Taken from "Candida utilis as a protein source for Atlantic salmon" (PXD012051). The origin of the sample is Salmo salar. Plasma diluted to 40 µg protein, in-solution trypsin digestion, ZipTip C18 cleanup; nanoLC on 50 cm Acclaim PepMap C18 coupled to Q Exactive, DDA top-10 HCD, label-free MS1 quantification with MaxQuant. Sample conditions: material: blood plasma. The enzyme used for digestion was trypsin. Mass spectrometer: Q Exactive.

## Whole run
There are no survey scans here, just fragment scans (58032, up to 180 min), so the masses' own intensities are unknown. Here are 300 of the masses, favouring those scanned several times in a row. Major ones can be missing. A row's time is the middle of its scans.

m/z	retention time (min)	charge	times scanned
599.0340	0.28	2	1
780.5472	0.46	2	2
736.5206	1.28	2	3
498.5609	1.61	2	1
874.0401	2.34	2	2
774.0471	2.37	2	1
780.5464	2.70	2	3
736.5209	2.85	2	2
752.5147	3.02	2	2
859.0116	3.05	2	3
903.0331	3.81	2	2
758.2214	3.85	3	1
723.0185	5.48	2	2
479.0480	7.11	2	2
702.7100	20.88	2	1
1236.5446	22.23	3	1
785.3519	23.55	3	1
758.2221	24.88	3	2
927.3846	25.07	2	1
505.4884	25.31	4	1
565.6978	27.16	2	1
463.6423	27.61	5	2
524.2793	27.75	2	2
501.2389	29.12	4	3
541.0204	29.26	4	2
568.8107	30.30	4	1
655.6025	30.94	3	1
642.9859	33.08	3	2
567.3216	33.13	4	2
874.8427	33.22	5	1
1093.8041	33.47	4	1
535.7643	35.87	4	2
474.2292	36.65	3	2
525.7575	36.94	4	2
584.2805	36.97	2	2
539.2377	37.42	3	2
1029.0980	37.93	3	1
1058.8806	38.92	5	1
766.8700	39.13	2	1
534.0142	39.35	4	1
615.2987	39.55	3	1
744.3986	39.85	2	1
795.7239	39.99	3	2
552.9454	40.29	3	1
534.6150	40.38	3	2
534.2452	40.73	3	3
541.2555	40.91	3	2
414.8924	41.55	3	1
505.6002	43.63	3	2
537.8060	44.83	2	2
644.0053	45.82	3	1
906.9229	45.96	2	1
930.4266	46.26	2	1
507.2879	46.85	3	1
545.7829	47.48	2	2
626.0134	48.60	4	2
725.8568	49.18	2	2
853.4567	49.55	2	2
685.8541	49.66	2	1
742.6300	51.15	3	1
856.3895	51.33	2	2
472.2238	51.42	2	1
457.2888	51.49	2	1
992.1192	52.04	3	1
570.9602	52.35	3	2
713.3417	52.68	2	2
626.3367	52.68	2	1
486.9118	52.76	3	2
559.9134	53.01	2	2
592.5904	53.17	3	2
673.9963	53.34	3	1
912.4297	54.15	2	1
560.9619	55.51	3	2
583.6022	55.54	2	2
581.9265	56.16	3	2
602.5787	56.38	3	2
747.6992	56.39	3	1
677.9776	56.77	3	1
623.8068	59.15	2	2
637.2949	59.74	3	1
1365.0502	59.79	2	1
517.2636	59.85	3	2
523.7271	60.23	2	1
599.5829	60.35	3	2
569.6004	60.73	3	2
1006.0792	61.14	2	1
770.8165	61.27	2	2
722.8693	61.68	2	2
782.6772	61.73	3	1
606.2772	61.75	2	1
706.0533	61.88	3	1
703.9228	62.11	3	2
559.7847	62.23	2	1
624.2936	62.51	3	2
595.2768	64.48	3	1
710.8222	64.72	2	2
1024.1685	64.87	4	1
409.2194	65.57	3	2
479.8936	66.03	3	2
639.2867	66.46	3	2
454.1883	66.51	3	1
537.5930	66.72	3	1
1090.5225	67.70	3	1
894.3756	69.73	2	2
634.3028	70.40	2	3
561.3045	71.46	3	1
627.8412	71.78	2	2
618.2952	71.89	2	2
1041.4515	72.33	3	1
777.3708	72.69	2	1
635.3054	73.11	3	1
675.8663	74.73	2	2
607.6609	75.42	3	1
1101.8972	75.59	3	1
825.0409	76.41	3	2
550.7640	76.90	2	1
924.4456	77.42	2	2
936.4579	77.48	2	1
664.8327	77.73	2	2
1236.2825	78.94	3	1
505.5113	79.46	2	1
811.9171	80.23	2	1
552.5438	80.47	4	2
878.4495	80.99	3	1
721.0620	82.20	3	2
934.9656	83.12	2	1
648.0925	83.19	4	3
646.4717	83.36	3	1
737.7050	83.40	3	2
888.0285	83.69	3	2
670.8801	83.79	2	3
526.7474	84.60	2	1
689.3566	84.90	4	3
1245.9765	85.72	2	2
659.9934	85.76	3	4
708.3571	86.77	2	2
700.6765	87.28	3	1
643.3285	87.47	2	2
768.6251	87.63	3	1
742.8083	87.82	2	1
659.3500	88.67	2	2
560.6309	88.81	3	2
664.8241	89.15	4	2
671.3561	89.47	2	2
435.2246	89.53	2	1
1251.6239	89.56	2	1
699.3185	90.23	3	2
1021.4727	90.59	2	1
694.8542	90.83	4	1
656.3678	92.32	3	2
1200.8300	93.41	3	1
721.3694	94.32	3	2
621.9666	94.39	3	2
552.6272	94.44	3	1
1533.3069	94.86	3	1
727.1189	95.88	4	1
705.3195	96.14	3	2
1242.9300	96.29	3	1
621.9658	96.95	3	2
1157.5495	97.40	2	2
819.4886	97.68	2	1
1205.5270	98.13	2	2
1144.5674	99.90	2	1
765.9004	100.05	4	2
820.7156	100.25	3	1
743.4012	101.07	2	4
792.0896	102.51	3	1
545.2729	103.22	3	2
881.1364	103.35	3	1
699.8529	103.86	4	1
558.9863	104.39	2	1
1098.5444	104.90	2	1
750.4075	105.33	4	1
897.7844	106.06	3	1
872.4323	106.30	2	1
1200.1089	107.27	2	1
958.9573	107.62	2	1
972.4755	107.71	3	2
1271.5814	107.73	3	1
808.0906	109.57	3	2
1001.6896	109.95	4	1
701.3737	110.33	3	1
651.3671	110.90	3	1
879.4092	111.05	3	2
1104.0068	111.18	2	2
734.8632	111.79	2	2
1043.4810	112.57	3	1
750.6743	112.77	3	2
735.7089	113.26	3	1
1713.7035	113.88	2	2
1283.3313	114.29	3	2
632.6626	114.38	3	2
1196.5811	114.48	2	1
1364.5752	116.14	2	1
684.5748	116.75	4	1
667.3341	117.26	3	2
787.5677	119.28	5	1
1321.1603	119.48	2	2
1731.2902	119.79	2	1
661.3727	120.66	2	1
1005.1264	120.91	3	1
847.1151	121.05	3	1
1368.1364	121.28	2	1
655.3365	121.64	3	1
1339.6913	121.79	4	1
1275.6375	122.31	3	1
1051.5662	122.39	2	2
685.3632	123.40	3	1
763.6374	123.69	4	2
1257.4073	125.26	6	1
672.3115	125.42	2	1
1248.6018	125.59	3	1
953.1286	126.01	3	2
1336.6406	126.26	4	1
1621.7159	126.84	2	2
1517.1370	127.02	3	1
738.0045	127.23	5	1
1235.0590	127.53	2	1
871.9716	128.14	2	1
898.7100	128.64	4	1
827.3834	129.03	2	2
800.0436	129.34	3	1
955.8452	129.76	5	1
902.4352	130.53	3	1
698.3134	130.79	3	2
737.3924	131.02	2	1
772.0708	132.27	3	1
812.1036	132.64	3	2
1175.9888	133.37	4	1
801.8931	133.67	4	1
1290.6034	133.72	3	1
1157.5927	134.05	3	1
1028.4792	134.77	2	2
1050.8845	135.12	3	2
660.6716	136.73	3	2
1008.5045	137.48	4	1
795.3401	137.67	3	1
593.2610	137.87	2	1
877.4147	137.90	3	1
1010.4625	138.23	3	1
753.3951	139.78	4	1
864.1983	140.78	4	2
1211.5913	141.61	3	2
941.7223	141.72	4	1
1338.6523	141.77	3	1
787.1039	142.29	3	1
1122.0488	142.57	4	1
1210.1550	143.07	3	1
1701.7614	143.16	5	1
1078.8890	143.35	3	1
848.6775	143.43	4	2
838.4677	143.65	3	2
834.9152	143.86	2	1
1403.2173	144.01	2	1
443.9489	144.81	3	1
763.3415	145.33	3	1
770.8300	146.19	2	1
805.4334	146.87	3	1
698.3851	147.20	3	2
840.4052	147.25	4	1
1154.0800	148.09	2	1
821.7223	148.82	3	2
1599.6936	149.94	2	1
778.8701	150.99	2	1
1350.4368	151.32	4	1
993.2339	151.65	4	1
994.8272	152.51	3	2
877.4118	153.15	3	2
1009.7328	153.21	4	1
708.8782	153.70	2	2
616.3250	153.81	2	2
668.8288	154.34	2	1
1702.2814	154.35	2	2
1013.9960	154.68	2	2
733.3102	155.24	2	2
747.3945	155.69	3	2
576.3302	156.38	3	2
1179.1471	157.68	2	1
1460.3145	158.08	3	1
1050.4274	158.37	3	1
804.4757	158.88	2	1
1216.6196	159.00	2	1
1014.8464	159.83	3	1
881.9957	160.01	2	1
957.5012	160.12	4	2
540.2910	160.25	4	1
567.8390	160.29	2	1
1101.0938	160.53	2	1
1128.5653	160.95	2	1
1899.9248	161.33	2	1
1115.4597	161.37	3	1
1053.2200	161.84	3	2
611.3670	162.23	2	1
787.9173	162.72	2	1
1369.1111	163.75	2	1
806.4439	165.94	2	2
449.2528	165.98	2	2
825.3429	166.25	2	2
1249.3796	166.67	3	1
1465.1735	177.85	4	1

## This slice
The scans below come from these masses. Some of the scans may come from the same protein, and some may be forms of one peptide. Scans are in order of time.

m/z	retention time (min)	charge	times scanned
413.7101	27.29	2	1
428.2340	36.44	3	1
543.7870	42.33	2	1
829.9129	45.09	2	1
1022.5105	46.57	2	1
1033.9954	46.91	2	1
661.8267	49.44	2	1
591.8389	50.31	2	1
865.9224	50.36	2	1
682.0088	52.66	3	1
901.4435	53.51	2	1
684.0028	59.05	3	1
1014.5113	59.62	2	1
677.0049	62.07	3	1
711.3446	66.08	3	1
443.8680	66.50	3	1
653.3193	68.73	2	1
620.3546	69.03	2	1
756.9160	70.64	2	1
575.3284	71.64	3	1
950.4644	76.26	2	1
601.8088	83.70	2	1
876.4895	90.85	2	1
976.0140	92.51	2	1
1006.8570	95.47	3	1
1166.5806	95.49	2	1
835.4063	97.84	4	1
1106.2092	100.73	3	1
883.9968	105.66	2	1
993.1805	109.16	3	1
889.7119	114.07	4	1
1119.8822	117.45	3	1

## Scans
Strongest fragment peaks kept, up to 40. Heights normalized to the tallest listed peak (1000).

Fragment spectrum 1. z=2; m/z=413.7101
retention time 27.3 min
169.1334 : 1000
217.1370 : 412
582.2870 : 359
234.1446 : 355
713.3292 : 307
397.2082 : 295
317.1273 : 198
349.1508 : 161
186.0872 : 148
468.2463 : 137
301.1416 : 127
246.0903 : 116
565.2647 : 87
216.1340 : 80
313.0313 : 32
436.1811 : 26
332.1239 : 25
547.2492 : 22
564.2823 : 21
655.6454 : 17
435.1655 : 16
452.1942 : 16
Assignment: LMNAYSK [almost certain, 99%]
Fragment ions:
mz,ion
186.09,internal NA
216.13,y2-H2O
217.14,a2
234.14,y2
246.09,internal MN
317.13,internal MNA
349.15,internal NAY
397.21,y3
436.18,internal NAYS
468.25,y4
564.28,y5-H2O
565.26,y5-NH3
582.29,y5
713.33,y6

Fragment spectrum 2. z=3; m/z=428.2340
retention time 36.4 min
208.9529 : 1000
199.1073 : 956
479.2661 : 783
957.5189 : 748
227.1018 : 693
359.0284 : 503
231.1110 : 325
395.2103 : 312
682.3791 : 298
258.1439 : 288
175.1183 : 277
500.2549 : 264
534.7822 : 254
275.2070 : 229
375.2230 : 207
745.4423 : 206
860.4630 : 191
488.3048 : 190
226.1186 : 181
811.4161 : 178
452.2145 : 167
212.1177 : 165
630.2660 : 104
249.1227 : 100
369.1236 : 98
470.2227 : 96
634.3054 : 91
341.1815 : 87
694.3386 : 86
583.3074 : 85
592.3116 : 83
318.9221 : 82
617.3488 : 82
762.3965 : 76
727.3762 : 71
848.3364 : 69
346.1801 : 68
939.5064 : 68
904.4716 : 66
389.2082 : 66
Assignment: VPEPDKELVEK [almost certain, 99%]
Fragment ions:
mz,ion
258.14,y2-H2O
341.18,internal PDK
375.22,y3
395.21,y10³⁺
470.22,internal EPDK
479.27,y8²⁺
488.30,y4
534.78,y9-H2O²⁺
583.31,y10-H2O²⁺
592.31,y10²⁺
617.35,y5
682.38,internal PDKELV
745.44,y6
860.46,y7
939.51,y8-H2O
957.52,y8

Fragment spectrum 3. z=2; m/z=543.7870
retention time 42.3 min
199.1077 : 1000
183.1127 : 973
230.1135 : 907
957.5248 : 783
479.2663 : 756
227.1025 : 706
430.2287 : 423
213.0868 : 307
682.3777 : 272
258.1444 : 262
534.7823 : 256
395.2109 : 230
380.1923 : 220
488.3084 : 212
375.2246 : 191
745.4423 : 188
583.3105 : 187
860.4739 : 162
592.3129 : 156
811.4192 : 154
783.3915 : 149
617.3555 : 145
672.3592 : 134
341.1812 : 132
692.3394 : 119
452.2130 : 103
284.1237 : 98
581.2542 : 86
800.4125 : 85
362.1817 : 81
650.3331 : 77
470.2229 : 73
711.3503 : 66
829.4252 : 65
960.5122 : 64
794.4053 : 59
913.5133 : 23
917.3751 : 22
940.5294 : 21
Compared with scan 2, this peptide measures about 196.12 Da lighter. The peaks in common include that scan's y3, y4, y5, y6, y7, y8 and y8²⁺.
Assignment: EPDKELVEK [almost certain, 99%]
Fragment ions:
mz,ion
199.11,a2
213.09,internal PD
227.10,b2
258.14,y2-H2O
341.18,internal PDK
375.22,y3
452.21,b4-H2O
470.22,b4
479.27,y8²⁺
488.31,y4
534.78,precursor-H2O²⁺
581.25,b5-H2O
583.31,internal PDKEL
617.36,y5
682.38,internal PDKELV
745.44,y6
811.42,b7
860.47,y7
957.52,y8

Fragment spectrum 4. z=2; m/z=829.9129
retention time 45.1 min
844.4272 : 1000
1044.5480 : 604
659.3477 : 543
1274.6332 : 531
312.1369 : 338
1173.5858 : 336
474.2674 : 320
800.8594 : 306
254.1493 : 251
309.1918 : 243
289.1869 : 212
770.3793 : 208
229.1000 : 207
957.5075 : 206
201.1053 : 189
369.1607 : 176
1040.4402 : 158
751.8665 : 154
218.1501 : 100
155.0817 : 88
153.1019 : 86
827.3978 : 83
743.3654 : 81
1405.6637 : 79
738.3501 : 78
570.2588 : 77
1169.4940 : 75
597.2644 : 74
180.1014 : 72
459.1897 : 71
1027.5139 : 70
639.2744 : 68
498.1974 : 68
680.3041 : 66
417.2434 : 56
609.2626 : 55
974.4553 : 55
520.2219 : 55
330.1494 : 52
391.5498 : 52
Assignment: VGPMTESLGQGQGQAAK [almost certain, 99%]
Fragment ions:
mz,ion
155.08,internal GP
201.11,internal PM-CO
218.15,y2
229.10,internal PM
254.15,b3
289.19,y3
312.14,internal PMT-H2O
330.15,internal PMT
417.24,y4
459.19,internal PMTE
474.27,y5
597.26,b6-H2O
659.35,y7
751.87,y15²⁺
770.38,y8-NH3
827.40,y9-NH3
844.43,y9
957.51,y10
1027.51,y11-NH3
1044.55,y11
1173.59,y12
1274.63,y13
1405.66,y14

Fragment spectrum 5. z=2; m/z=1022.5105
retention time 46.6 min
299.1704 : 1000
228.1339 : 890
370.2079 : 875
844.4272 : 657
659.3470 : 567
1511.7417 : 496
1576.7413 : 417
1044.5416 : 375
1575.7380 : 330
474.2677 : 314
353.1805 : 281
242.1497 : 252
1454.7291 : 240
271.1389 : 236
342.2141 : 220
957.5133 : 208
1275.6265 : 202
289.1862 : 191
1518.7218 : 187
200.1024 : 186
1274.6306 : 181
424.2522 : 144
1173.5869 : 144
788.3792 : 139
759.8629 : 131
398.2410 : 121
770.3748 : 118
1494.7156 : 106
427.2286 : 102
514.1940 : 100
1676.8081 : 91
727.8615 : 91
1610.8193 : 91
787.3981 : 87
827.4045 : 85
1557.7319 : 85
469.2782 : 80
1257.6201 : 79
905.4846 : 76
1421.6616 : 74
Compared with scan 4, this peptide measures about 385.20 Da heavier. The peaks in common include scan 4's y3, y5, y7, y9, y10, y11, y12 and y13.
Assignment: VQAAVGPM[Oxidation]TESLGQGQGQAAK [almost certain, 99%]
Fragment ions:
mz,ion
200.10,internal QA
228.13,b2
242.15,internal AAV
271.14,internal QAA
289.19,y3
299.17,b3
342.21,a4
353.18,b4-NH3
370.21,b4
469.28,b5
474.27,y5
659.35,y7
727.86,y15-CH4SO²⁺
759.86,y15²⁺
787.40,y8
788.38,y16²⁺
827.40,y9-NH3
844.43,y9
957.51,y10
1044.54,y11
1173.59,y12
1257.62,b13
1274.63,y13
1275.63,y13 M+1
1421.66,y14
1454.73,y15-CH4SO
1511.74,y16-CH4SO
1518.72,y15
1557.73,y16-H2O
1575.74,y16
1576.74,y16 M+1
1610.82,y17-CH4SO

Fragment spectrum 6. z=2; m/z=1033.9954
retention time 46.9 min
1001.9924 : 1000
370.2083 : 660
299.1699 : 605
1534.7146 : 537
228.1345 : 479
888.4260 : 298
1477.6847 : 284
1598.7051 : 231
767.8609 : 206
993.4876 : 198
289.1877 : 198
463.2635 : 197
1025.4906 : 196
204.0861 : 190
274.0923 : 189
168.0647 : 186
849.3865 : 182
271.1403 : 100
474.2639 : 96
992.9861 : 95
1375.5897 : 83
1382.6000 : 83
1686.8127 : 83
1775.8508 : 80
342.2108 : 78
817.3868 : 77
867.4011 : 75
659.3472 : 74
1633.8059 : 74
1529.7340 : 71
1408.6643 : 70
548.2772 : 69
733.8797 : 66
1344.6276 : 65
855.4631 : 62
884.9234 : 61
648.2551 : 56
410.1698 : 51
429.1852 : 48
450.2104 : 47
Assignment: VQAAVGPM[Oxidation]TESLGEGQGQAAK with a sodium ion in place of a proton (+21.982 Da) (unlocalised) [about even, 40%]
Fragment ions:
mz,ion
228.13,b2
271.14,internal QAA
289.19,y3
299.17,b3
342.21,a4
370.21,b4
474.26,y5
659.35,y7
849.39,y17²⁺
867.40,y9
884.92,y18²⁺
1001.99,precursor-CH4SO²⁺
1025.49,precursor-NH3²⁺
1408.66,b14
1477.68,y15-CH4SO
1534.71,y16-CH4SO
1598.71,y16
1775.85,y19-CH4SO

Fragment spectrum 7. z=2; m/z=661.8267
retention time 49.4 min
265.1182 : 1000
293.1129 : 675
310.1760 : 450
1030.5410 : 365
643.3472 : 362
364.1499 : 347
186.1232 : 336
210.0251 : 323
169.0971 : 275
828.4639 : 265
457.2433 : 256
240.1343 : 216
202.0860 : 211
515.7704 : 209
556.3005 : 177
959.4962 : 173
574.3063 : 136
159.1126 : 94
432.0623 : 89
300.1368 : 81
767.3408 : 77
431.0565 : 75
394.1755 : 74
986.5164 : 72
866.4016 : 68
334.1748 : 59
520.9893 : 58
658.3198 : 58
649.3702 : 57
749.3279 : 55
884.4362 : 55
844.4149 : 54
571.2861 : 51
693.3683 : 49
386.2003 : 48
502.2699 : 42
Assignment: YEAMK[Carbamidomethyl]SVFYK [more likely than not, 75%]
Fragment ions:
mz,ion
265.12,a2
293.11,b2
310.18,y2
334.17,internal SVF
364.15,b3
457.24,y3
515.77,y8²⁺
571.29,y9-H2O²⁺
643.35,y5
749.33,b6-H2O
767.34,b6
828.46,y6
866.40,b7
959.50,y7
1030.54,y8

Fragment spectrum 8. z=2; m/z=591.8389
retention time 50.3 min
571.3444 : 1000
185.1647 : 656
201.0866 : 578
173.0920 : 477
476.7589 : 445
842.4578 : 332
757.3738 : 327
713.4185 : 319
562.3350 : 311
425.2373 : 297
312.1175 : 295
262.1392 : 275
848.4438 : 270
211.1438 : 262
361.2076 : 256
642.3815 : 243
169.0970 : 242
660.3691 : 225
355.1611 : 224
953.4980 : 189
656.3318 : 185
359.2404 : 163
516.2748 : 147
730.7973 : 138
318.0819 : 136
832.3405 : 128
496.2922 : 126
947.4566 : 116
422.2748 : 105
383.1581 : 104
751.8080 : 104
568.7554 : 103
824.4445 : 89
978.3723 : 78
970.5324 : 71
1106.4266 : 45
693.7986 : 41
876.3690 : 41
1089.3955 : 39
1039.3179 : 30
Assignment: LVQEAAPLVDK [almost certain, 99%]
Fragment ions:
mz,ion
169.10,internal AP
173.09,internal EA-CO
185.16,a2
201.09,internal EA
211.14,internal PL
262.14,y2
361.21,y3
425.24,internal PLVD
476.76,y9-H2O²⁺
571.34,y5
642.38,y6
713.42,y7
824.44,y8-H2O
842.46,y8
953.50,y9-NH3

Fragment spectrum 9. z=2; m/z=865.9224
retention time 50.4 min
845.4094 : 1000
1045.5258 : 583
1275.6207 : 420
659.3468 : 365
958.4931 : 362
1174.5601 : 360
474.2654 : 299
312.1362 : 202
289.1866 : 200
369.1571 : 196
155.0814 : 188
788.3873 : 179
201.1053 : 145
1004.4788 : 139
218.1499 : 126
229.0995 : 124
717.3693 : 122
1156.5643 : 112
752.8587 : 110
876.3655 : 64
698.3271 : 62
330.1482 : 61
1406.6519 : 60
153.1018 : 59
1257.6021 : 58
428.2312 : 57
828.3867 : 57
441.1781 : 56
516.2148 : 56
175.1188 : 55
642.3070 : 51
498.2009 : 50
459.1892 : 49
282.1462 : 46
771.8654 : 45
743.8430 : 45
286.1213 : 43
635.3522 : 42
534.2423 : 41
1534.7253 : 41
Assignment: AVGPMTESLGEGQGQAAK [almost certain, 99%]
Fragment ions:
mz,ion
153.10,b2-H2O
155.08,internal GP
201.11,internal PM-CO
218.15,y2
229.10,internal PM
286.12,internal GPM
289.19,y3
312.14,internal PMT-H2O
330.15,internal PMT
459.19,internal PMTE
474.27,y5
659.35,y7
743.84,y15-NH3²⁺
771.87,y16-H2O²⁺
788.39,y8
828.39,y9-NH3
845.41,y9
958.49,y10
1045.53,y11
1156.56,y12-H2O
1174.56,y12
1275.62,y13
1406.65,y14

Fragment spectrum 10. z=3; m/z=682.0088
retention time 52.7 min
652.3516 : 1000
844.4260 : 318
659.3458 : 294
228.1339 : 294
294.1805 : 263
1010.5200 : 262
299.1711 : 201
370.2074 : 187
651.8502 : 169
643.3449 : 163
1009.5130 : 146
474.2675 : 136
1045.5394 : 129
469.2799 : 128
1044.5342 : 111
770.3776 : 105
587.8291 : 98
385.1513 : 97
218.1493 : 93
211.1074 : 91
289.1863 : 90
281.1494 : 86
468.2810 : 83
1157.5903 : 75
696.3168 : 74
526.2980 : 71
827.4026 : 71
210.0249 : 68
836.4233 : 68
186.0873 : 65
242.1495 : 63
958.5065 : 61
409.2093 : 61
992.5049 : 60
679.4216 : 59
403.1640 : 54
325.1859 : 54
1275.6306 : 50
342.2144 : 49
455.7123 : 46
Same neutral mass as scan 5, in a different charge state, but 6 min later. The peaks in common include scan 5's b3, b4, b5, y3, y5, y7, y9 and y11.
Assignment: VQAAVGPM[Oxidation]TESLGQGQGQAAK [almost certain, 99%]
Fragment ions:
mz,ion
211.11,b2-NH3
218.15,y2
228.13,b2
242.15,internal AAV
289.19,y3
299.17,b3
325.19,internal AVGP
342.21,a4
370.21,b4
403.16,internal GPM[Oxidation]T
469.28,b5
474.27,y5
526.30,b6
659.35,y7
770.38,b8
827.40,y9-NH3
844.43,y9
1044.53,y11
1045.54,y11 M+1

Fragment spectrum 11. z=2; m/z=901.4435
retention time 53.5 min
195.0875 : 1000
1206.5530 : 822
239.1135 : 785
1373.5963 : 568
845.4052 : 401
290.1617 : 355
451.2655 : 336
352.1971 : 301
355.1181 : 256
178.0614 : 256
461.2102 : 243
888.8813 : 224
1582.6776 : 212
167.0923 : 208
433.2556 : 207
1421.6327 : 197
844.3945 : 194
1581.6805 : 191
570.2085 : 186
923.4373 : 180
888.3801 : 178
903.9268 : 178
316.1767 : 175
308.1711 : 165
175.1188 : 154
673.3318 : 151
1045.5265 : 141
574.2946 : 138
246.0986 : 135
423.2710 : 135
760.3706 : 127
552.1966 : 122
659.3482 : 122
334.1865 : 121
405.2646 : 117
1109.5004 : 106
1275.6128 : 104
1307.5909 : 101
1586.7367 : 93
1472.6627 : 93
Compared with scan 9, this peptide measures about 71.04 Da heavier. The peaks in common include scan 9's y7, y9, y11 and y13.
Assignment: AAVGPMTESLGEGQGQAAK [highly likely, 85%]
Fragment ions:
mz,ion
659.35,y7
844.39,b9
845.41,y9
1045.53,y11
1275.61,y13

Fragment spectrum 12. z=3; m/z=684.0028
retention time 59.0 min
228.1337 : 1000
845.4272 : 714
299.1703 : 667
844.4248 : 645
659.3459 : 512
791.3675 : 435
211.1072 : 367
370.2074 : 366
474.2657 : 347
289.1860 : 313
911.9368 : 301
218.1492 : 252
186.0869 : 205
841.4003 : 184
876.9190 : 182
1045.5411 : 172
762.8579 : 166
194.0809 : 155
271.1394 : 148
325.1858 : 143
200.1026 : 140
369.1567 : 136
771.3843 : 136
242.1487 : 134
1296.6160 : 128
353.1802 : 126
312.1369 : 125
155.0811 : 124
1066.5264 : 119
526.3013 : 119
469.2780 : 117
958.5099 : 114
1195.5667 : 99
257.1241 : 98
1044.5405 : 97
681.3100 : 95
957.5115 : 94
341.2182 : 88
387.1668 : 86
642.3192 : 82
Relative to scan 5, the neutral mass is about 5.98 Da heavier. The peaks in common include that scan's b4, b5, y3, y5, y7, y9, y10 and y11. Moved by the same mass, divided by the ion's charge: that scan's y15²⁺ to 762.86, y16²⁺ to 791.37.
Assignment: VQAAVGPMTESLGQGQGQAAK, carrying a sodium ion in place of a proton (+21.982 Da) at an undetermined site [highly likely, 90%]
Fragment ions:
mz,ion
155.08,internal GP
186.09,internal GQ
200.10,internal QA
211.11,b2-NH3
218.15,y2
228.13,b2
242.15,internal AAV
257.12,internal GQA
271.14,internal QAA
289.19,y3
299.17,b3
325.19,internal AVGP
353.18,b4-NH3
370.21,b4
387.17,internal GPMT
469.28,b5
474.27,y5
526.30,b6
642.32,y7-NH3
659.35,y7
762.86,y15²⁺
791.37,y16²⁺
844.42,y9
911.94,y19²⁺
957.51,y10
958.51,y10 M+1
1044.54,y11
1195.57,y12
1296.62,y13

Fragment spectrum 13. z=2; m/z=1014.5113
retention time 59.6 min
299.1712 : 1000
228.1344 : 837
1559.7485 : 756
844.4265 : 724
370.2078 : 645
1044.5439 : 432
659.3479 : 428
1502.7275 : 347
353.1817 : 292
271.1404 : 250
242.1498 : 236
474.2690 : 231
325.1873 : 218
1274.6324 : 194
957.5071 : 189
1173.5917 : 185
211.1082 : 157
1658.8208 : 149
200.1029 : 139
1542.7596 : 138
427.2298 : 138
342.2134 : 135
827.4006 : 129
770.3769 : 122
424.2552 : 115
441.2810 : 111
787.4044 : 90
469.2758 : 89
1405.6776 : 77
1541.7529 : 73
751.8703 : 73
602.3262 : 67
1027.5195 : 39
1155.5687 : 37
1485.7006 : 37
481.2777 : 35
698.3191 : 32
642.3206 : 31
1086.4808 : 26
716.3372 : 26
Against scan 10, the neutral mass is about 16.00 Da lighter. Recurring here: that scan's b2, b3, b4, b5, y5, y7, y9 and y11.
Assignment: VQAAVGPMTESLGQGQGQAAK [almost certain, 99%]
Fragment ions:
mz,ion
200.10,internal QA
211.11,b2-NH3
228.13,b2
242.15,internal AAV
271.14,internal QAA
299.17,b3
325.19,internal AVGP
342.21,a4
353.18,b4-NH3
370.21,b4
441.28,a5
469.28,b5
474.27,y5
602.33,y6
642.32,y7-NH3
659.35,y7
751.87,y15²⁺
770.38,y8-NH3
787.40,y8
827.40,y9-NH3
844.43,y9
957.51,y10
1027.52,y11-NH3
1044.54,y11
1155.57,y12-H2O
1173.59,y12
1274.63,y13
1405.68,y14
1485.70,y15-NH3
1502.73,y15
1541.75,y16-H2O
1559.75,y16
1658.82,y17

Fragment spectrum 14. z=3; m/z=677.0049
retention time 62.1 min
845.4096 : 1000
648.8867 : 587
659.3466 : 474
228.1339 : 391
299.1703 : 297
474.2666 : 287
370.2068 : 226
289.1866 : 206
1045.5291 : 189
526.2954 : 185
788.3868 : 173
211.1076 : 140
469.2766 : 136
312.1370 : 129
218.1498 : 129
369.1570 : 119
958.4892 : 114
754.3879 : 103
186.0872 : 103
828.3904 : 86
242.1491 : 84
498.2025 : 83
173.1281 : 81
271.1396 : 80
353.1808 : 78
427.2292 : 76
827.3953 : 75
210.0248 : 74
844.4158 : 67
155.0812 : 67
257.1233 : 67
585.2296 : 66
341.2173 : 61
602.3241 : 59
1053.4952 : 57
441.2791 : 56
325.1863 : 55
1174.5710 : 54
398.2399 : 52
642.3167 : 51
Relative to scan 11, the neutral mass is about 227.12 Da heavier. The peaks in common include that scan's y7, y9 and y11.
Assignment: VQAAVGPMTESLGEGQGQAAK [almost certain, 99%]
Fragment ions:
mz,ion
155.08,internal GP
186.09,internal GQ
211.11,b2-NH3
218.15,y2
228.13,b2
242.15,internal AAV
257.12,internal GQA
271.14,internal QAA
289.19,y3
299.17,b3
325.19,internal AVGP
353.18,b4-NH3
370.21,b4
441.28,a5
469.28,b5
474.27,y5
526.30,b6
602.32,y6
642.32,y7-NH3
659.35,y7
754.39,b8
788.39,y8
827.40,y9-H2O
828.39,y9-NH3
845.41,y9
958.49,y10
1045.53,y11
1053.50,b11-H2O
1174.57,y12

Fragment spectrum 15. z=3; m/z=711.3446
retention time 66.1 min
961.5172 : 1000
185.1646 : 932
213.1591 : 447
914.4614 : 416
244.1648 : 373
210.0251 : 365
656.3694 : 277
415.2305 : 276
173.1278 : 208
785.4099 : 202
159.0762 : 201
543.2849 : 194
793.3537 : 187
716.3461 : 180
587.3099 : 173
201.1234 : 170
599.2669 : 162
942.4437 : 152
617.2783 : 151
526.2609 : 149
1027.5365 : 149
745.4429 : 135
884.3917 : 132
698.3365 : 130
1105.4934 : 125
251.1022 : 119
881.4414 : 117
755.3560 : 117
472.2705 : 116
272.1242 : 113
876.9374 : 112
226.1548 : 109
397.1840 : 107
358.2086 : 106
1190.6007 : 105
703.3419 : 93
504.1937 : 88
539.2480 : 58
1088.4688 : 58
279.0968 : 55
Assignment: GEGQGQAAKDYIEELQGNPK [highly likely, 90%]
Fragment ions:
mz,ion
159.08,a2
226.15,y2-H2O
244.16,y2
358.21,y3
397.18,internal QGNP
415.23,y4
526.26,y5-NH3
543.28,y5
656.37,y6
785.41,y7
914.46,y8
942.44,b10
1027.54,y9
1088.47,b11-NH3
1105.49,b11
1190.60,y10

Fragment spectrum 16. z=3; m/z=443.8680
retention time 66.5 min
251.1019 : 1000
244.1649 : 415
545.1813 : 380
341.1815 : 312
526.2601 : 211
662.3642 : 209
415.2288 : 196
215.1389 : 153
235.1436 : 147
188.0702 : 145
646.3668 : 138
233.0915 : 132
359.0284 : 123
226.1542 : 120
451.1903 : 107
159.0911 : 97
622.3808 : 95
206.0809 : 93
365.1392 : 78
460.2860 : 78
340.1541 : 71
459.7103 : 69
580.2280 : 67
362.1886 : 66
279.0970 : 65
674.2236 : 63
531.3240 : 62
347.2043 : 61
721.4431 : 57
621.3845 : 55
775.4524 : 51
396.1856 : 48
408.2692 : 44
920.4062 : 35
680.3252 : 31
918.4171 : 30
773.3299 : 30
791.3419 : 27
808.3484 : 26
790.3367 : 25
Assignment: DYIEELQGNPK + an aluminium ion in place of three protons (+23.958 Da) (site open) [highly likely, 90%]
Fragment ions:
mz,ion
226.15,y2-H2O
244.16,y2
251.10,a2
279.10,b2
341.18,y3-NH3
415.23,y4
545.18,b4
674.22,b5
920.41,y8-H2O

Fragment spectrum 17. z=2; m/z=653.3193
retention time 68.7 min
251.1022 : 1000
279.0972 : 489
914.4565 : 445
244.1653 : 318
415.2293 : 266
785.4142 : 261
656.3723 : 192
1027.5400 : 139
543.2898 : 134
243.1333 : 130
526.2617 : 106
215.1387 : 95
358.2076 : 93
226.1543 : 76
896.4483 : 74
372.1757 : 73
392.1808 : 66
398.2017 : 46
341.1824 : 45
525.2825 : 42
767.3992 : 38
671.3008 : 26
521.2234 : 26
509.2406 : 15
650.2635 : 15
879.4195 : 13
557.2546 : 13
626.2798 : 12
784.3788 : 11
Relative to scan 16, the neutral mass is about 23.96 Da lighter. Recurring here: scan 16's b2, y2 and y4. Moved by the same mass: that scan's b4 to 521.22, b5 to 650.26.
Assignment: DYIEELQGNPK [almost certain, 99%]
Fragment ions:
mz,ion
215.14,internal IE-CO
226.15,y2-H2O
243.13,internal IE
244.17,y2
251.10,a2
279.10,b2
341.18,y3-NH3
358.21,y3
372.18,internal IEE
392.18,b3
398.20,y4-NH3
415.23,y4
521.22,b4
526.26,y5-NH3
543.29,y5
650.26,b5
656.37,y6
767.40,y7-H2O
785.41,y7
896.45,y8-H2O
914.46,y8
1027.54,y9

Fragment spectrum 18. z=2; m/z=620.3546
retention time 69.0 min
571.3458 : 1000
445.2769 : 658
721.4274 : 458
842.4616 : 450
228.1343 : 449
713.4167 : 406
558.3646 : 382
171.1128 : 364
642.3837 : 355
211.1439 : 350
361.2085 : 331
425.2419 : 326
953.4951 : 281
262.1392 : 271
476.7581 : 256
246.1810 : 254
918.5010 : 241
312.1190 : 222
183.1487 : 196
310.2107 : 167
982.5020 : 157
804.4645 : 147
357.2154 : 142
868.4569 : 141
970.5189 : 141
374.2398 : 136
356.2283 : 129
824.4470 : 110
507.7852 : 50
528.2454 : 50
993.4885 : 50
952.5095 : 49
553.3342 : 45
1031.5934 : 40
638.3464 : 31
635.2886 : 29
Compared with scan 8, the neutral mass is about 57.03 Da heavier. Recurring here: scan 8's y2, y3, y5, y6, y7 and y8.
Assignment: GLVQEAAPLVDK [almost certain, 99%]
Fragment ions:
mz,ion
171.11,b2
183.15,internal PL-CO
211.14,internal PL
228.13,internal VQ
262.14,y2
310.21,internal PLV
357.22,y7²⁺
361.21,y3
425.24,internal PLVD
476.76,y9-H2O²⁺
553.33,y5-H2O
571.35,y5
642.38,y6
713.42,y7
824.45,y8-H2O
842.46,y8
952.51,y9-H2O
953.50,y9-NH3
970.52,y9

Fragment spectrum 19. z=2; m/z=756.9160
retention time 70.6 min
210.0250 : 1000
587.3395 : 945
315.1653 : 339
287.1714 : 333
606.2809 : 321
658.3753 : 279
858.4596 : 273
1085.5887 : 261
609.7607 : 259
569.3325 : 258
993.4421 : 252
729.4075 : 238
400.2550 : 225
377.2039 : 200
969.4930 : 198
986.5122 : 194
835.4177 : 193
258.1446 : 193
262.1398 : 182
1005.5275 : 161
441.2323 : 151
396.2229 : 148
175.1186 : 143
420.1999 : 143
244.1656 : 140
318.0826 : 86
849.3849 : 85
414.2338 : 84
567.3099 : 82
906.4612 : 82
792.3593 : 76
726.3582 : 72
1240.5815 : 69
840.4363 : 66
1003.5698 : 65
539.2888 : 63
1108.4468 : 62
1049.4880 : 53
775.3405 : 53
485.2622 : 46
Assignment: IGSGLVQEAAP[Oxidation]LVDK [about even, 60%]
Fragment ions:
mz,ion
258.14,b3
262.14,y2
287.17,a4
315.17,b4
441.23,internal P[Oxidation]LVD
569.33,y5-H2O
587.34,y5
658.38,y6
729.41,y7
840.44,y8-H2O
858.46,y8
969.49,y9-NH3
986.51,y9
1085.59,y10

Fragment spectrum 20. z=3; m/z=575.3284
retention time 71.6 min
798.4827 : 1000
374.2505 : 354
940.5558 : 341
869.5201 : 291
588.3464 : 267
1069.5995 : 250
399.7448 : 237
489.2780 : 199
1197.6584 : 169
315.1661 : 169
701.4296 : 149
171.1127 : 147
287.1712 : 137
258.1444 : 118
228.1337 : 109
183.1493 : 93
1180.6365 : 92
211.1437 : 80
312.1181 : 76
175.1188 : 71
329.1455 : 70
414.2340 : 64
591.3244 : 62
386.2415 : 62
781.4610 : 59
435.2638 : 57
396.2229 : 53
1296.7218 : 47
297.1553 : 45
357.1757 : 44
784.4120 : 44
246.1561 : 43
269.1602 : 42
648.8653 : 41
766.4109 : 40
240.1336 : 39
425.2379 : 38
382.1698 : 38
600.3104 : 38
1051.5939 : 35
Assignment: IGSGLVQEAAPLVDKAR [almost certain, 99%]
Fragment ions:
mz,ion
171.11,b2
175.12,y1
183.15,internal PL-CO
211.14,internal PL
228.13,internal VQ
240.13,b3-H2O
246.16,y2
258.14,b3
287.17,a4
297.16,b4-H2O
315.17,b4
329.15,internal QEA
357.18,internal VQE
374.25,y3
399.74,y7²⁺
414.23,internal VDKA
425.24,internal PLVD
435.26,y8²⁺
489.28,y4
588.35,y5
648.87,y12²⁺
701.43,y6
766.41,b8-H2O
781.46,y7-NH3
784.41,b8
798.48,y7
869.52,y8
940.56,y9
1051.59,y10-H2O
1069.60,y10
1180.64,y11-NH3
1197.66,y11
1296.72,y12

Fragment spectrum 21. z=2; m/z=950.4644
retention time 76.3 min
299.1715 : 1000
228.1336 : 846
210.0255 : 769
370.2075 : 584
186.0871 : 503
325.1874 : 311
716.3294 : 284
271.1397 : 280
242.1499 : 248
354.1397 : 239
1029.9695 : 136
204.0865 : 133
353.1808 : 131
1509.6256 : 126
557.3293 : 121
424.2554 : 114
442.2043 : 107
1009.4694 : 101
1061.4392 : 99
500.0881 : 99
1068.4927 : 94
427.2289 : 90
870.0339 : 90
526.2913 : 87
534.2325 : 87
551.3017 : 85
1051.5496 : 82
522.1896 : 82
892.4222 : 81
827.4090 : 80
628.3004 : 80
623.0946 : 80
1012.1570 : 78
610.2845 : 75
Relative to scan 13, the neutral mass is about 128.09 Da lighter. Recurring here: scan 13's b2, b3 and b4. Moved by the same mass: scan 13's y9 to 716.33 (y8 here).
Assignment: VQAAVGPMTESLGQGQGQAA [highly likely, 90%]
Fragment ions:
mz,ion
228.13,b2
242.15,internal AAV
271.14,y3-H2O
299.17,b3
325.19,internal AVGP
353.18,b4-NH3
370.21,b4
526.29,b6
716.33,y8

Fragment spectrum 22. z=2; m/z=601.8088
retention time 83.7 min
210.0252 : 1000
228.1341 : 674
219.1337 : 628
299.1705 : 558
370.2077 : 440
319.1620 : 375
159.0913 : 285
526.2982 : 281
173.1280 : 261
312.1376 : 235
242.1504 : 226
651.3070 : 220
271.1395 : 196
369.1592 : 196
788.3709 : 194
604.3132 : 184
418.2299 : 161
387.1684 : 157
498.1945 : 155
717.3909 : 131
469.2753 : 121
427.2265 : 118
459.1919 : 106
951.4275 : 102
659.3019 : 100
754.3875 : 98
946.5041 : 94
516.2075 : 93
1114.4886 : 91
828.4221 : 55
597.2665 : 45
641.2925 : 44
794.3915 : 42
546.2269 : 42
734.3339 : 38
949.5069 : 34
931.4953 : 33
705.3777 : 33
Against scan 21, this peptide measures about 697.31 Da lighter. Recurring here: scan 21's b2, b3, b4 and b6.
Assignment: VQAAVGPMTESL [almost certain, 99%]
Fragment ions:
mz,ion
219.13,y2
228.13,b2
242.15,internal AAV
271.14,internal QAA
299.17,b3
370.21,b4
387.17,internal GPMT
459.19,internal PMTE
469.28,b5
526.30,b6
659.30,y6-H2O
734.33,y7
754.39,b8

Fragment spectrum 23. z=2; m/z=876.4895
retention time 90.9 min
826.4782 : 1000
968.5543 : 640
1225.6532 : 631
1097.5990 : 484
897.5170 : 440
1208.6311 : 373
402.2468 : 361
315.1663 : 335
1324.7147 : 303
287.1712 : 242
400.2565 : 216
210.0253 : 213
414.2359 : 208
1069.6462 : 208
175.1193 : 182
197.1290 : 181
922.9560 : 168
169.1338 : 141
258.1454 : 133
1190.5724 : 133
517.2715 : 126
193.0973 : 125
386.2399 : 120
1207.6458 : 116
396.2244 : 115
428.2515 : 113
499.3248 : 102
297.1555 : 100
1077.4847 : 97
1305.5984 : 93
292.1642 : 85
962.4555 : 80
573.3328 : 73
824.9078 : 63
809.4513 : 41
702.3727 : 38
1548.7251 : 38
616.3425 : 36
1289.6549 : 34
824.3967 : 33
Compared with scan 20, this peptide measures about 28.00 Da heavier. Shared peaks include that scan's b3, b4 and y1. Moved by the same mass: that scan's y3 to 402.25, y4 to 517.27, y5 to 616.34, y7 to 826.48, y8 to 897.52.
Assignment: IGSGLVQEAAPLVDK[Formyl]AR [highly likely, 90%]
Fragment ions:
mz,ion
175.12,y1
258.15,b3
287.17,a4
297.16,b4-H2O
315.17,b4
400.26,a5
402.25,y3
428.25,b5
517.27,y4
616.34,y5
809.45,y7-NH3
826.48,y7
897.52,y8
968.55,y9
1097.60,y10
1207.65,y11-H2O
1208.63,y11-NH3
1225.65,y11
1324.71,y12

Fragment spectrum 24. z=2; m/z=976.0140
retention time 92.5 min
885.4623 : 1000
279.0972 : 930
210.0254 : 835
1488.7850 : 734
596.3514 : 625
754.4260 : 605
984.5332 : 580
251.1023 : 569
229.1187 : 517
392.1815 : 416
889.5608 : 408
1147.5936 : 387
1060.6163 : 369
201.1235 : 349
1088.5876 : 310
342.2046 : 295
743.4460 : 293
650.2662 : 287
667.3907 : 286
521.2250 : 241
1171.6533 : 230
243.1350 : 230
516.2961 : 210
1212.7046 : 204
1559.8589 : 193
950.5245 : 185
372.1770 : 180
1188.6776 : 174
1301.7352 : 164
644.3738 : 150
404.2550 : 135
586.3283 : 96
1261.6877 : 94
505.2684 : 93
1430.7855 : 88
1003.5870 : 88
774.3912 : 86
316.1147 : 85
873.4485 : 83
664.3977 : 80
Relative to scan 17, the neutral mass is about 645.39 Da heavier. Shared peaks include scan 17's b2, b3, b4 and b5. Moved by the same mass: scan 17's y2 to 889.56 (y8 here), y3 to 1003.59 (y9 here), y4 to 1060.62 (y10 here), y5 to 1188.68 (y11 here), y6 to 1301.74 (y12 here).
Assignment: DYIEELQGNPKFLSAVK [almost certain, 99%]
Fragment ions:
mz,ion
251.10,a2
279.10,b2
372.18,internal IEE
392.18,b3
404.26,y4
521.23,b4
586.33,y11-NH3²⁺
644.37,internal PKFLSA
650.27,b5
664.40,y6
774.39,b13²⁺
889.56,y8
1003.59,y9
1060.62,y10
1171.65,y11-NH3
1188.68,y11
1301.74,y12
1430.79,y13
1559.86,y14

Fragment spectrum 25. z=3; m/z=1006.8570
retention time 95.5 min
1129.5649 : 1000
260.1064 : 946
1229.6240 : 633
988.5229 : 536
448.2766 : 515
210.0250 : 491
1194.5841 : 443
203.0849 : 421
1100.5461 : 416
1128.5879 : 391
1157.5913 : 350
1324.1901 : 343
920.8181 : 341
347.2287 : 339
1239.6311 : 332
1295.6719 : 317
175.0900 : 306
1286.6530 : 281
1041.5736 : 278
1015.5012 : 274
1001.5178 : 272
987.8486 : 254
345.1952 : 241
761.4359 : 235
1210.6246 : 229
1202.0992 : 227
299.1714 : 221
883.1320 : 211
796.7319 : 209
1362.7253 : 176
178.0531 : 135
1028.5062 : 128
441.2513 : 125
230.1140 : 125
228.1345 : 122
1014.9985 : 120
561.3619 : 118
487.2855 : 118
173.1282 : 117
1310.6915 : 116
Assignment: MAGLGLYGH[Carbamidomethyl]YVRPHVGTYLDEAITSIK [less likely, 15%]; or MAGLGLYGHYVRPH[Carbamidomethyl]VGTYLDEAITSIK [less likely, 15%]
Fragment ions (top candidate):
mz,ion
175.09,a2
203.08,b2
228.13,internal GLG
260.11,b3
299.17,internal AGLG
347.23,y3
448.28,y4
561.36,y5
761.44,y7
1015.50,b18²⁺
1128.59,y19²⁺
1129.56,b20²⁺
1286.65,y22-NH3²⁺
1310.69,y12

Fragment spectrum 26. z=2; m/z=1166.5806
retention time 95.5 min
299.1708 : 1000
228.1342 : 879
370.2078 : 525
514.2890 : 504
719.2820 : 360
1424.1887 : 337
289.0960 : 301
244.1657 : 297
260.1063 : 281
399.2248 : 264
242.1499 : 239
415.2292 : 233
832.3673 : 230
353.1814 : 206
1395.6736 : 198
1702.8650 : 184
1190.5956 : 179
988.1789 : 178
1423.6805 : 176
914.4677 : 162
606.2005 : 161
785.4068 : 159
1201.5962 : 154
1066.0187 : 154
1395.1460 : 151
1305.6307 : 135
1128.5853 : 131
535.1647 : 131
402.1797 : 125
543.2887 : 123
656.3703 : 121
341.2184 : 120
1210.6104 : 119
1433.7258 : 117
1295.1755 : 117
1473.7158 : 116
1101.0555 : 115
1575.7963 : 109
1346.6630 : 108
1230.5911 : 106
Compared with scan 15, the neutral mass is about 200.13 Da heavier. Recurring here: scan 15's y2, y4, y5, y6, y7, y8 and y10.
Assignment: SLGEGQGQAAKDYIEELQGNPK [highly likely, 90%]
Fragment ions:
mz,ion
244.17,y2
415.23,y4
543.29,y5
656.37,y6
785.41,y7
914.47,y8
1190.60,y10
1433.73,y12
1575.80,y14

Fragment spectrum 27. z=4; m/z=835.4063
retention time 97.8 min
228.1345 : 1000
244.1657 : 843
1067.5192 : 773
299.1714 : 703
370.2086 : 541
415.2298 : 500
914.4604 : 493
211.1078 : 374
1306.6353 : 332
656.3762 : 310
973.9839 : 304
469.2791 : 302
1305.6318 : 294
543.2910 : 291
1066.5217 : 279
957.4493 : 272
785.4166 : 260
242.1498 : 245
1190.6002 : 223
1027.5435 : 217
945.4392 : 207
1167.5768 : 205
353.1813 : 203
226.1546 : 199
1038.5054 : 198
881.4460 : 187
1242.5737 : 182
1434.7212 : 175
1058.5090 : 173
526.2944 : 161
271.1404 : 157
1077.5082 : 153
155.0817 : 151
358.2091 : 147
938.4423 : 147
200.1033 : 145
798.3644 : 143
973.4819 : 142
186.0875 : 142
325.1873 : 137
Compared with scan 13, the neutral mass is about 1310.59 Da heavier. The peaks in common include scan 13's b2, b3, b4 and b5.
Assignment: VQAAVGPMTESLGQGQGQAAKDYIEELQGNPK plus an aluminium ion in place of three protons (+23.958 Da), site not determined [highly likely, 90%]
Fragment ions:
mz,ion
155.08,internal GP
186.09,internal GQ
200.10,internal QA
211.11,b2-NH3
226.15,y2-H2O
228.13,b2
242.15,internal LQ
244.17,y2
271.14,internal QAA
299.17,b3
325.19,internal AVGP
353.18,b4-NH3
358.21,y3
370.21,b4
415.23,y4
469.28,b5
526.29,b6
543.29,y5
656.38,y6
785.42,y7
914.46,y8
938.44,y26³⁺
957.45,y27³⁺
973.48,y18²⁺
973.98,y18²⁺ M+1
1027.54,y9
1190.60,y10
1242.57,y23²⁺
1305.63,y11
1306.64,y11 M+1

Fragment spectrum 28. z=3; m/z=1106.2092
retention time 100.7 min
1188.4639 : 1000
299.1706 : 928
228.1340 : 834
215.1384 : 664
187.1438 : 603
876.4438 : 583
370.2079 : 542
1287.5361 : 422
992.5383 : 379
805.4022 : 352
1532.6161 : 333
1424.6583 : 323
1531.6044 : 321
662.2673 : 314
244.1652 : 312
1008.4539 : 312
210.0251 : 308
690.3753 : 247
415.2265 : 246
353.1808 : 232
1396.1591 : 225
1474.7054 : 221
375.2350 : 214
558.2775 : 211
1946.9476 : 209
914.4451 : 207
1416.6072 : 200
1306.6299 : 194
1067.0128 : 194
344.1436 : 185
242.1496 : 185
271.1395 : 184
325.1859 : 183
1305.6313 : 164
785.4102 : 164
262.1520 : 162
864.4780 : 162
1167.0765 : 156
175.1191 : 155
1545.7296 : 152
Assignment: VQAAVGPMTESLGEGQ[Deamidated]GQAAKDYIEELQGNPK [about even, 45%]; or VQAAVGPMTESLGEGQGQ[Deamidated]AAKDYIEELQGNPK [about even, 40%]
Fragment ions (top candidate):
mz,ion
228.13,b2
242.15,internal AAV
244.17,y2
271.14,internal QAA
299.17,b3
325.19,internal AVGP
353.18,b4-NH3
370.21,b4
415.23,y4
785.41,y7
914.45,y8
1067.01,y20²⁺
1167.08,y22²⁺
1305.63,y11
1306.63,y11 M+1
1396.16,y26²⁺
1424.66,y27²⁺
1946.95,y18

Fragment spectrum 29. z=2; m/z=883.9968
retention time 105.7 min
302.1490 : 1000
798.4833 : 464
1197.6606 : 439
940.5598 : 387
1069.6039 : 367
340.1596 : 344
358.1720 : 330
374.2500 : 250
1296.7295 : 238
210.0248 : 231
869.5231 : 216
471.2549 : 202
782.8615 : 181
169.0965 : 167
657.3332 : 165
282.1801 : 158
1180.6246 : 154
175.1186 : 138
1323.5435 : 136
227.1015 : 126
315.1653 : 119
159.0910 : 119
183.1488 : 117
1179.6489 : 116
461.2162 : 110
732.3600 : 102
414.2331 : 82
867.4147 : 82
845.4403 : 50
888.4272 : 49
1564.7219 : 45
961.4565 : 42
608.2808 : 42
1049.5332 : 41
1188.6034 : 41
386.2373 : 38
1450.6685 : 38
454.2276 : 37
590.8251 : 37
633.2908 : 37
Against scan 20, this peptide measures about 43.02 Da heavier. Recurring here: that scan's y1, y3, y7, y8, y9, y10, y11 and y12. Moved by the same mass: scan 20's b4 to 358.17.
Assignment: [Carbamyl]-IGSGLVQEAAPLVDKAR [more likely than not, 80%]
Fragment ions:
mz,ion
169.10,internal AP
175.12,y1
282.18,internal APL
315.17,internal DKA
340.16,b4-H2O
358.17,b4
374.25,y3
414.23,internal VDKA
471.25,b5
590.83,y11-NH3²⁺
798.48,y7
869.52,y8
940.56,y9
1049.53,b11-NH3
1069.60,y10
1179.65,b12
1180.62,y11-NH3
1197.66,y11
1296.73,y12

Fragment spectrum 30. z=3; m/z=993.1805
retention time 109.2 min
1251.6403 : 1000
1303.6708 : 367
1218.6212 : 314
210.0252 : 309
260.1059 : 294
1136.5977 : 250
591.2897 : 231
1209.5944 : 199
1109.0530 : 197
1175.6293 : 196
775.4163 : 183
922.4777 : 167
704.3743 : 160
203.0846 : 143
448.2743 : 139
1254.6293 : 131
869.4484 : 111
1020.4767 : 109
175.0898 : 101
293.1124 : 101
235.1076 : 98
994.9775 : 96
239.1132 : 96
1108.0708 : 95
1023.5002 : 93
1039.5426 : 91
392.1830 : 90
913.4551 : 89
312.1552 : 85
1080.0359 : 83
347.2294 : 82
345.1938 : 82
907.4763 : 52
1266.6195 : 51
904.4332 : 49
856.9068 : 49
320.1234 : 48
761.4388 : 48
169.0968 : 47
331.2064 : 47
Assignment: MAGLGLYGHYVRPH[Oxidation]VGTYLDEAITSIK [less likely, 25%]; or MAGLGLYGHYVRP[Oxidation]HVGTYLDEAITSIK [less likely, 10%]
Fragment ions (top candidate):
mz,ion
175.09,a2
203.08,b2
260.11,b3
347.23,y3
392.18,internal YLD
448.27,y4
761.44,y7
913.46,b17²⁺
994.98,b18²⁺
1039.54,y18²⁺
1108.07,y19²⁺
1109.05,b20²⁺
1136.60,y20²⁺
1209.59,y21-NH3²⁺

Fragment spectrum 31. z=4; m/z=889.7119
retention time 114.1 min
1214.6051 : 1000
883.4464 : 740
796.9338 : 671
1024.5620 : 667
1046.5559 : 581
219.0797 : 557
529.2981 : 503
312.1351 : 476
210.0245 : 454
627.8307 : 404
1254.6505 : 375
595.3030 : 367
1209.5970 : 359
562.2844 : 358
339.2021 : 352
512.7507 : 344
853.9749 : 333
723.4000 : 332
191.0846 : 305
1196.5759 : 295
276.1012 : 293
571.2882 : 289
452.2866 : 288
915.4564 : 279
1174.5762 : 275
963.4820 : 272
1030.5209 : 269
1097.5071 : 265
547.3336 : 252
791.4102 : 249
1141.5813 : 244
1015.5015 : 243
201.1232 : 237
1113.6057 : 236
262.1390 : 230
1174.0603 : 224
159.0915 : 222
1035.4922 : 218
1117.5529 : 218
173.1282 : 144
Assignment: M[Oxidation]AGLGLYGHYVRPHVGTYLDEAITSIKGYLDK selected as M+2 [about even, 60%]
Fragment ions:
mz,ion
191.08,a2
219.08,b2
262.14,y2
276.10,b3
595.30,y5
723.40,y6
1015.50,b10-CH4SO
1024.56,y9

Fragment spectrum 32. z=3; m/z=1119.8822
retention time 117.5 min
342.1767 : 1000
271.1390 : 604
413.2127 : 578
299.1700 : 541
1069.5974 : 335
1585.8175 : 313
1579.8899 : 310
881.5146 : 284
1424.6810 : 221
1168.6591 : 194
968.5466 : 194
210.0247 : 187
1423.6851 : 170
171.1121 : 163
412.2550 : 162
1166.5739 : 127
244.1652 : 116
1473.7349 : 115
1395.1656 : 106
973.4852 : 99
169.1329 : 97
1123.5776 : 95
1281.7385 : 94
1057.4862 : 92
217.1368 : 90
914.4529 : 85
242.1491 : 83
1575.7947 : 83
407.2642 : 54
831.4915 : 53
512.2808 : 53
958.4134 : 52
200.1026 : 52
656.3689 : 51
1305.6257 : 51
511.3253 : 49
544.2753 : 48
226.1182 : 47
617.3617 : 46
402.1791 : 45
Assignment: [Carbamyl]-VQAAVGPMTESLGQGQGQAAKDYIEELQGNPK [about even, 40%]
Fragment ions:
mz,ion
171.11,internal AV
200.10,internal QA
242.15,internal LQ
244.17,y2
271.14,b2
299.17,internal LGQ
342.18,b3
413.21,b4
512.28,b5
656.37,y6
914.45,y8
973.49,y18²⁺
1305.63,y11
1395.17,y26²⁺
1423.69,y27²⁺
1575.79,y14

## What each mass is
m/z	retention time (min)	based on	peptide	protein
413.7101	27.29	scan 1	LMNAYSK	apoa2
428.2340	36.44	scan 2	VPEPDKELVEK	apoa2
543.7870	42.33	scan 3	EPDKELVEK	apoa2
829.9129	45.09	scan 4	VGPMTESLGQGQGQAAK	a variant or close relative of apoa2
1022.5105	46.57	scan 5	VQAAVGPM[Oxidation]TESLGQGQGQAAK	a variant or close relative of apoa2
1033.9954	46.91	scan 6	VQAAVGPM[Oxidation]TESLGEGQGQAAK plus a sodium ion in place of a proton (+21.982 Da), site not determined (only a guess)	apoa2, if the peptide is right
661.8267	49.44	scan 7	YEAMK[Carbamidomethyl]SVFYK (uncertain)	apoa2, if the peptide is right
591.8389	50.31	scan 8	LVQEAAPLVDK	apoa2
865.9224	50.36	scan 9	AVGPMTESLGEGQGQAAK	apoa2
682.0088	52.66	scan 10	VQAAVGPM[Oxidation]TESLGQGQGQAAK	a variant or close relative of apoa2
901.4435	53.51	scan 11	AAVGPMTESLGEGQGQAAK	apoa2
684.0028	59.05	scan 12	VQAAVGPMTESLGQGQGQAAK, carrying a sodium ion in place of a proton (+21.982 Da) at an undetermined site	a variant or close relative of apoa2
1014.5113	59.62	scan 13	VQAAVGPMTESLGQGQGQAAK	a variant or close relative of apoa2
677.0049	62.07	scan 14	VQAAVGPMTESLGEGQGQAAK	apoa2
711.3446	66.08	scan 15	GEGQGQAAKDYIEELQGNPK	apoa2
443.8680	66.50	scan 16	DYIEELQGNPK with an aluminium ion in place of three protons (+23.958 Da) (unlocalised)	apoa2
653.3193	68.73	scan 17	DYIEELQGNPK	apoa2
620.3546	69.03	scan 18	GLVQEAAPLVDK	apoa2
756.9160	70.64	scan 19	IGSGLVQEAAP[Oxidation]LVDK (uncertain)	apoa2, if the peptide is right
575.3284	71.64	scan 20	IGSGLVQEAAPLVDKAR	apoa2
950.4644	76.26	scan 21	VQAAVGPMTESLGQGQGQAA	a variant or close relative of apoa2
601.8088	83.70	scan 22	VQAAVGPMTESL	apoa2
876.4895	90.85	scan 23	IGSGLVQEAAPLVDK[Formyl]AR	apoa2
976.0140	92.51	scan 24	DYIEELQGNPKFLSAVK	apoa2
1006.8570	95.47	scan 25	MAGLGLYGH[Carbamidomethyl]YVRPHVGTYLDEAITSIK (only a guess)	apoa2, if the peptide is right
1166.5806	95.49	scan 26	SLGEGQGQAAKDYIEELQGNPK	apoa2
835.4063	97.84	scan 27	VQAAVGPMTESLGQGQGQAAKDYIEELQGNPK with an aluminium ion in place of three protons (+23.958 Da) (unlocalised)	a variant or close relative of apoa2
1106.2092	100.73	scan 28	VQAAVGPMTESLGEGQ[Deamidated]GQAAKDYIEELQGNPK (site uncertain)	apoa2
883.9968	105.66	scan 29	[Carbamyl]-IGSGLVQEAAPLVDKAR (uncertain)	apoa2, if the peptide is right
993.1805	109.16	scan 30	MAGLGLYGHYVRPH[Oxidation]VGTYLDEAITSIK (only a guess)	apoa2, if the peptide is right
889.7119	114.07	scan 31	M[Oxidation]AGLGLYGHYVRPHVGTYLDEAITSIKGYLDK selected as M+2 (uncertain)	a variant or close relative of apoa2, if the peptide is right
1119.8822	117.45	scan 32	[Carbamyl]-VQAAVGPMTESLGQGQGQAAKDYIEELQGNPK (only a guess)	a variant or close relative of apoa2, if the peptide is right

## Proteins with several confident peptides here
- Scans 1, 2, 3, 4, 5, 8, 9, 10, 11, 12, 13, 14, 15, 16, 17, 18, 20, 21, 22, 23, 24, 26, 27 and 28: 19 peptides of Apolipoprotein A-II (apoa2, A0A1S3N7Q2) or of its close relatives. Scans 6, 7, 19, 25, 29, 30, 31 and 32 may belong here too.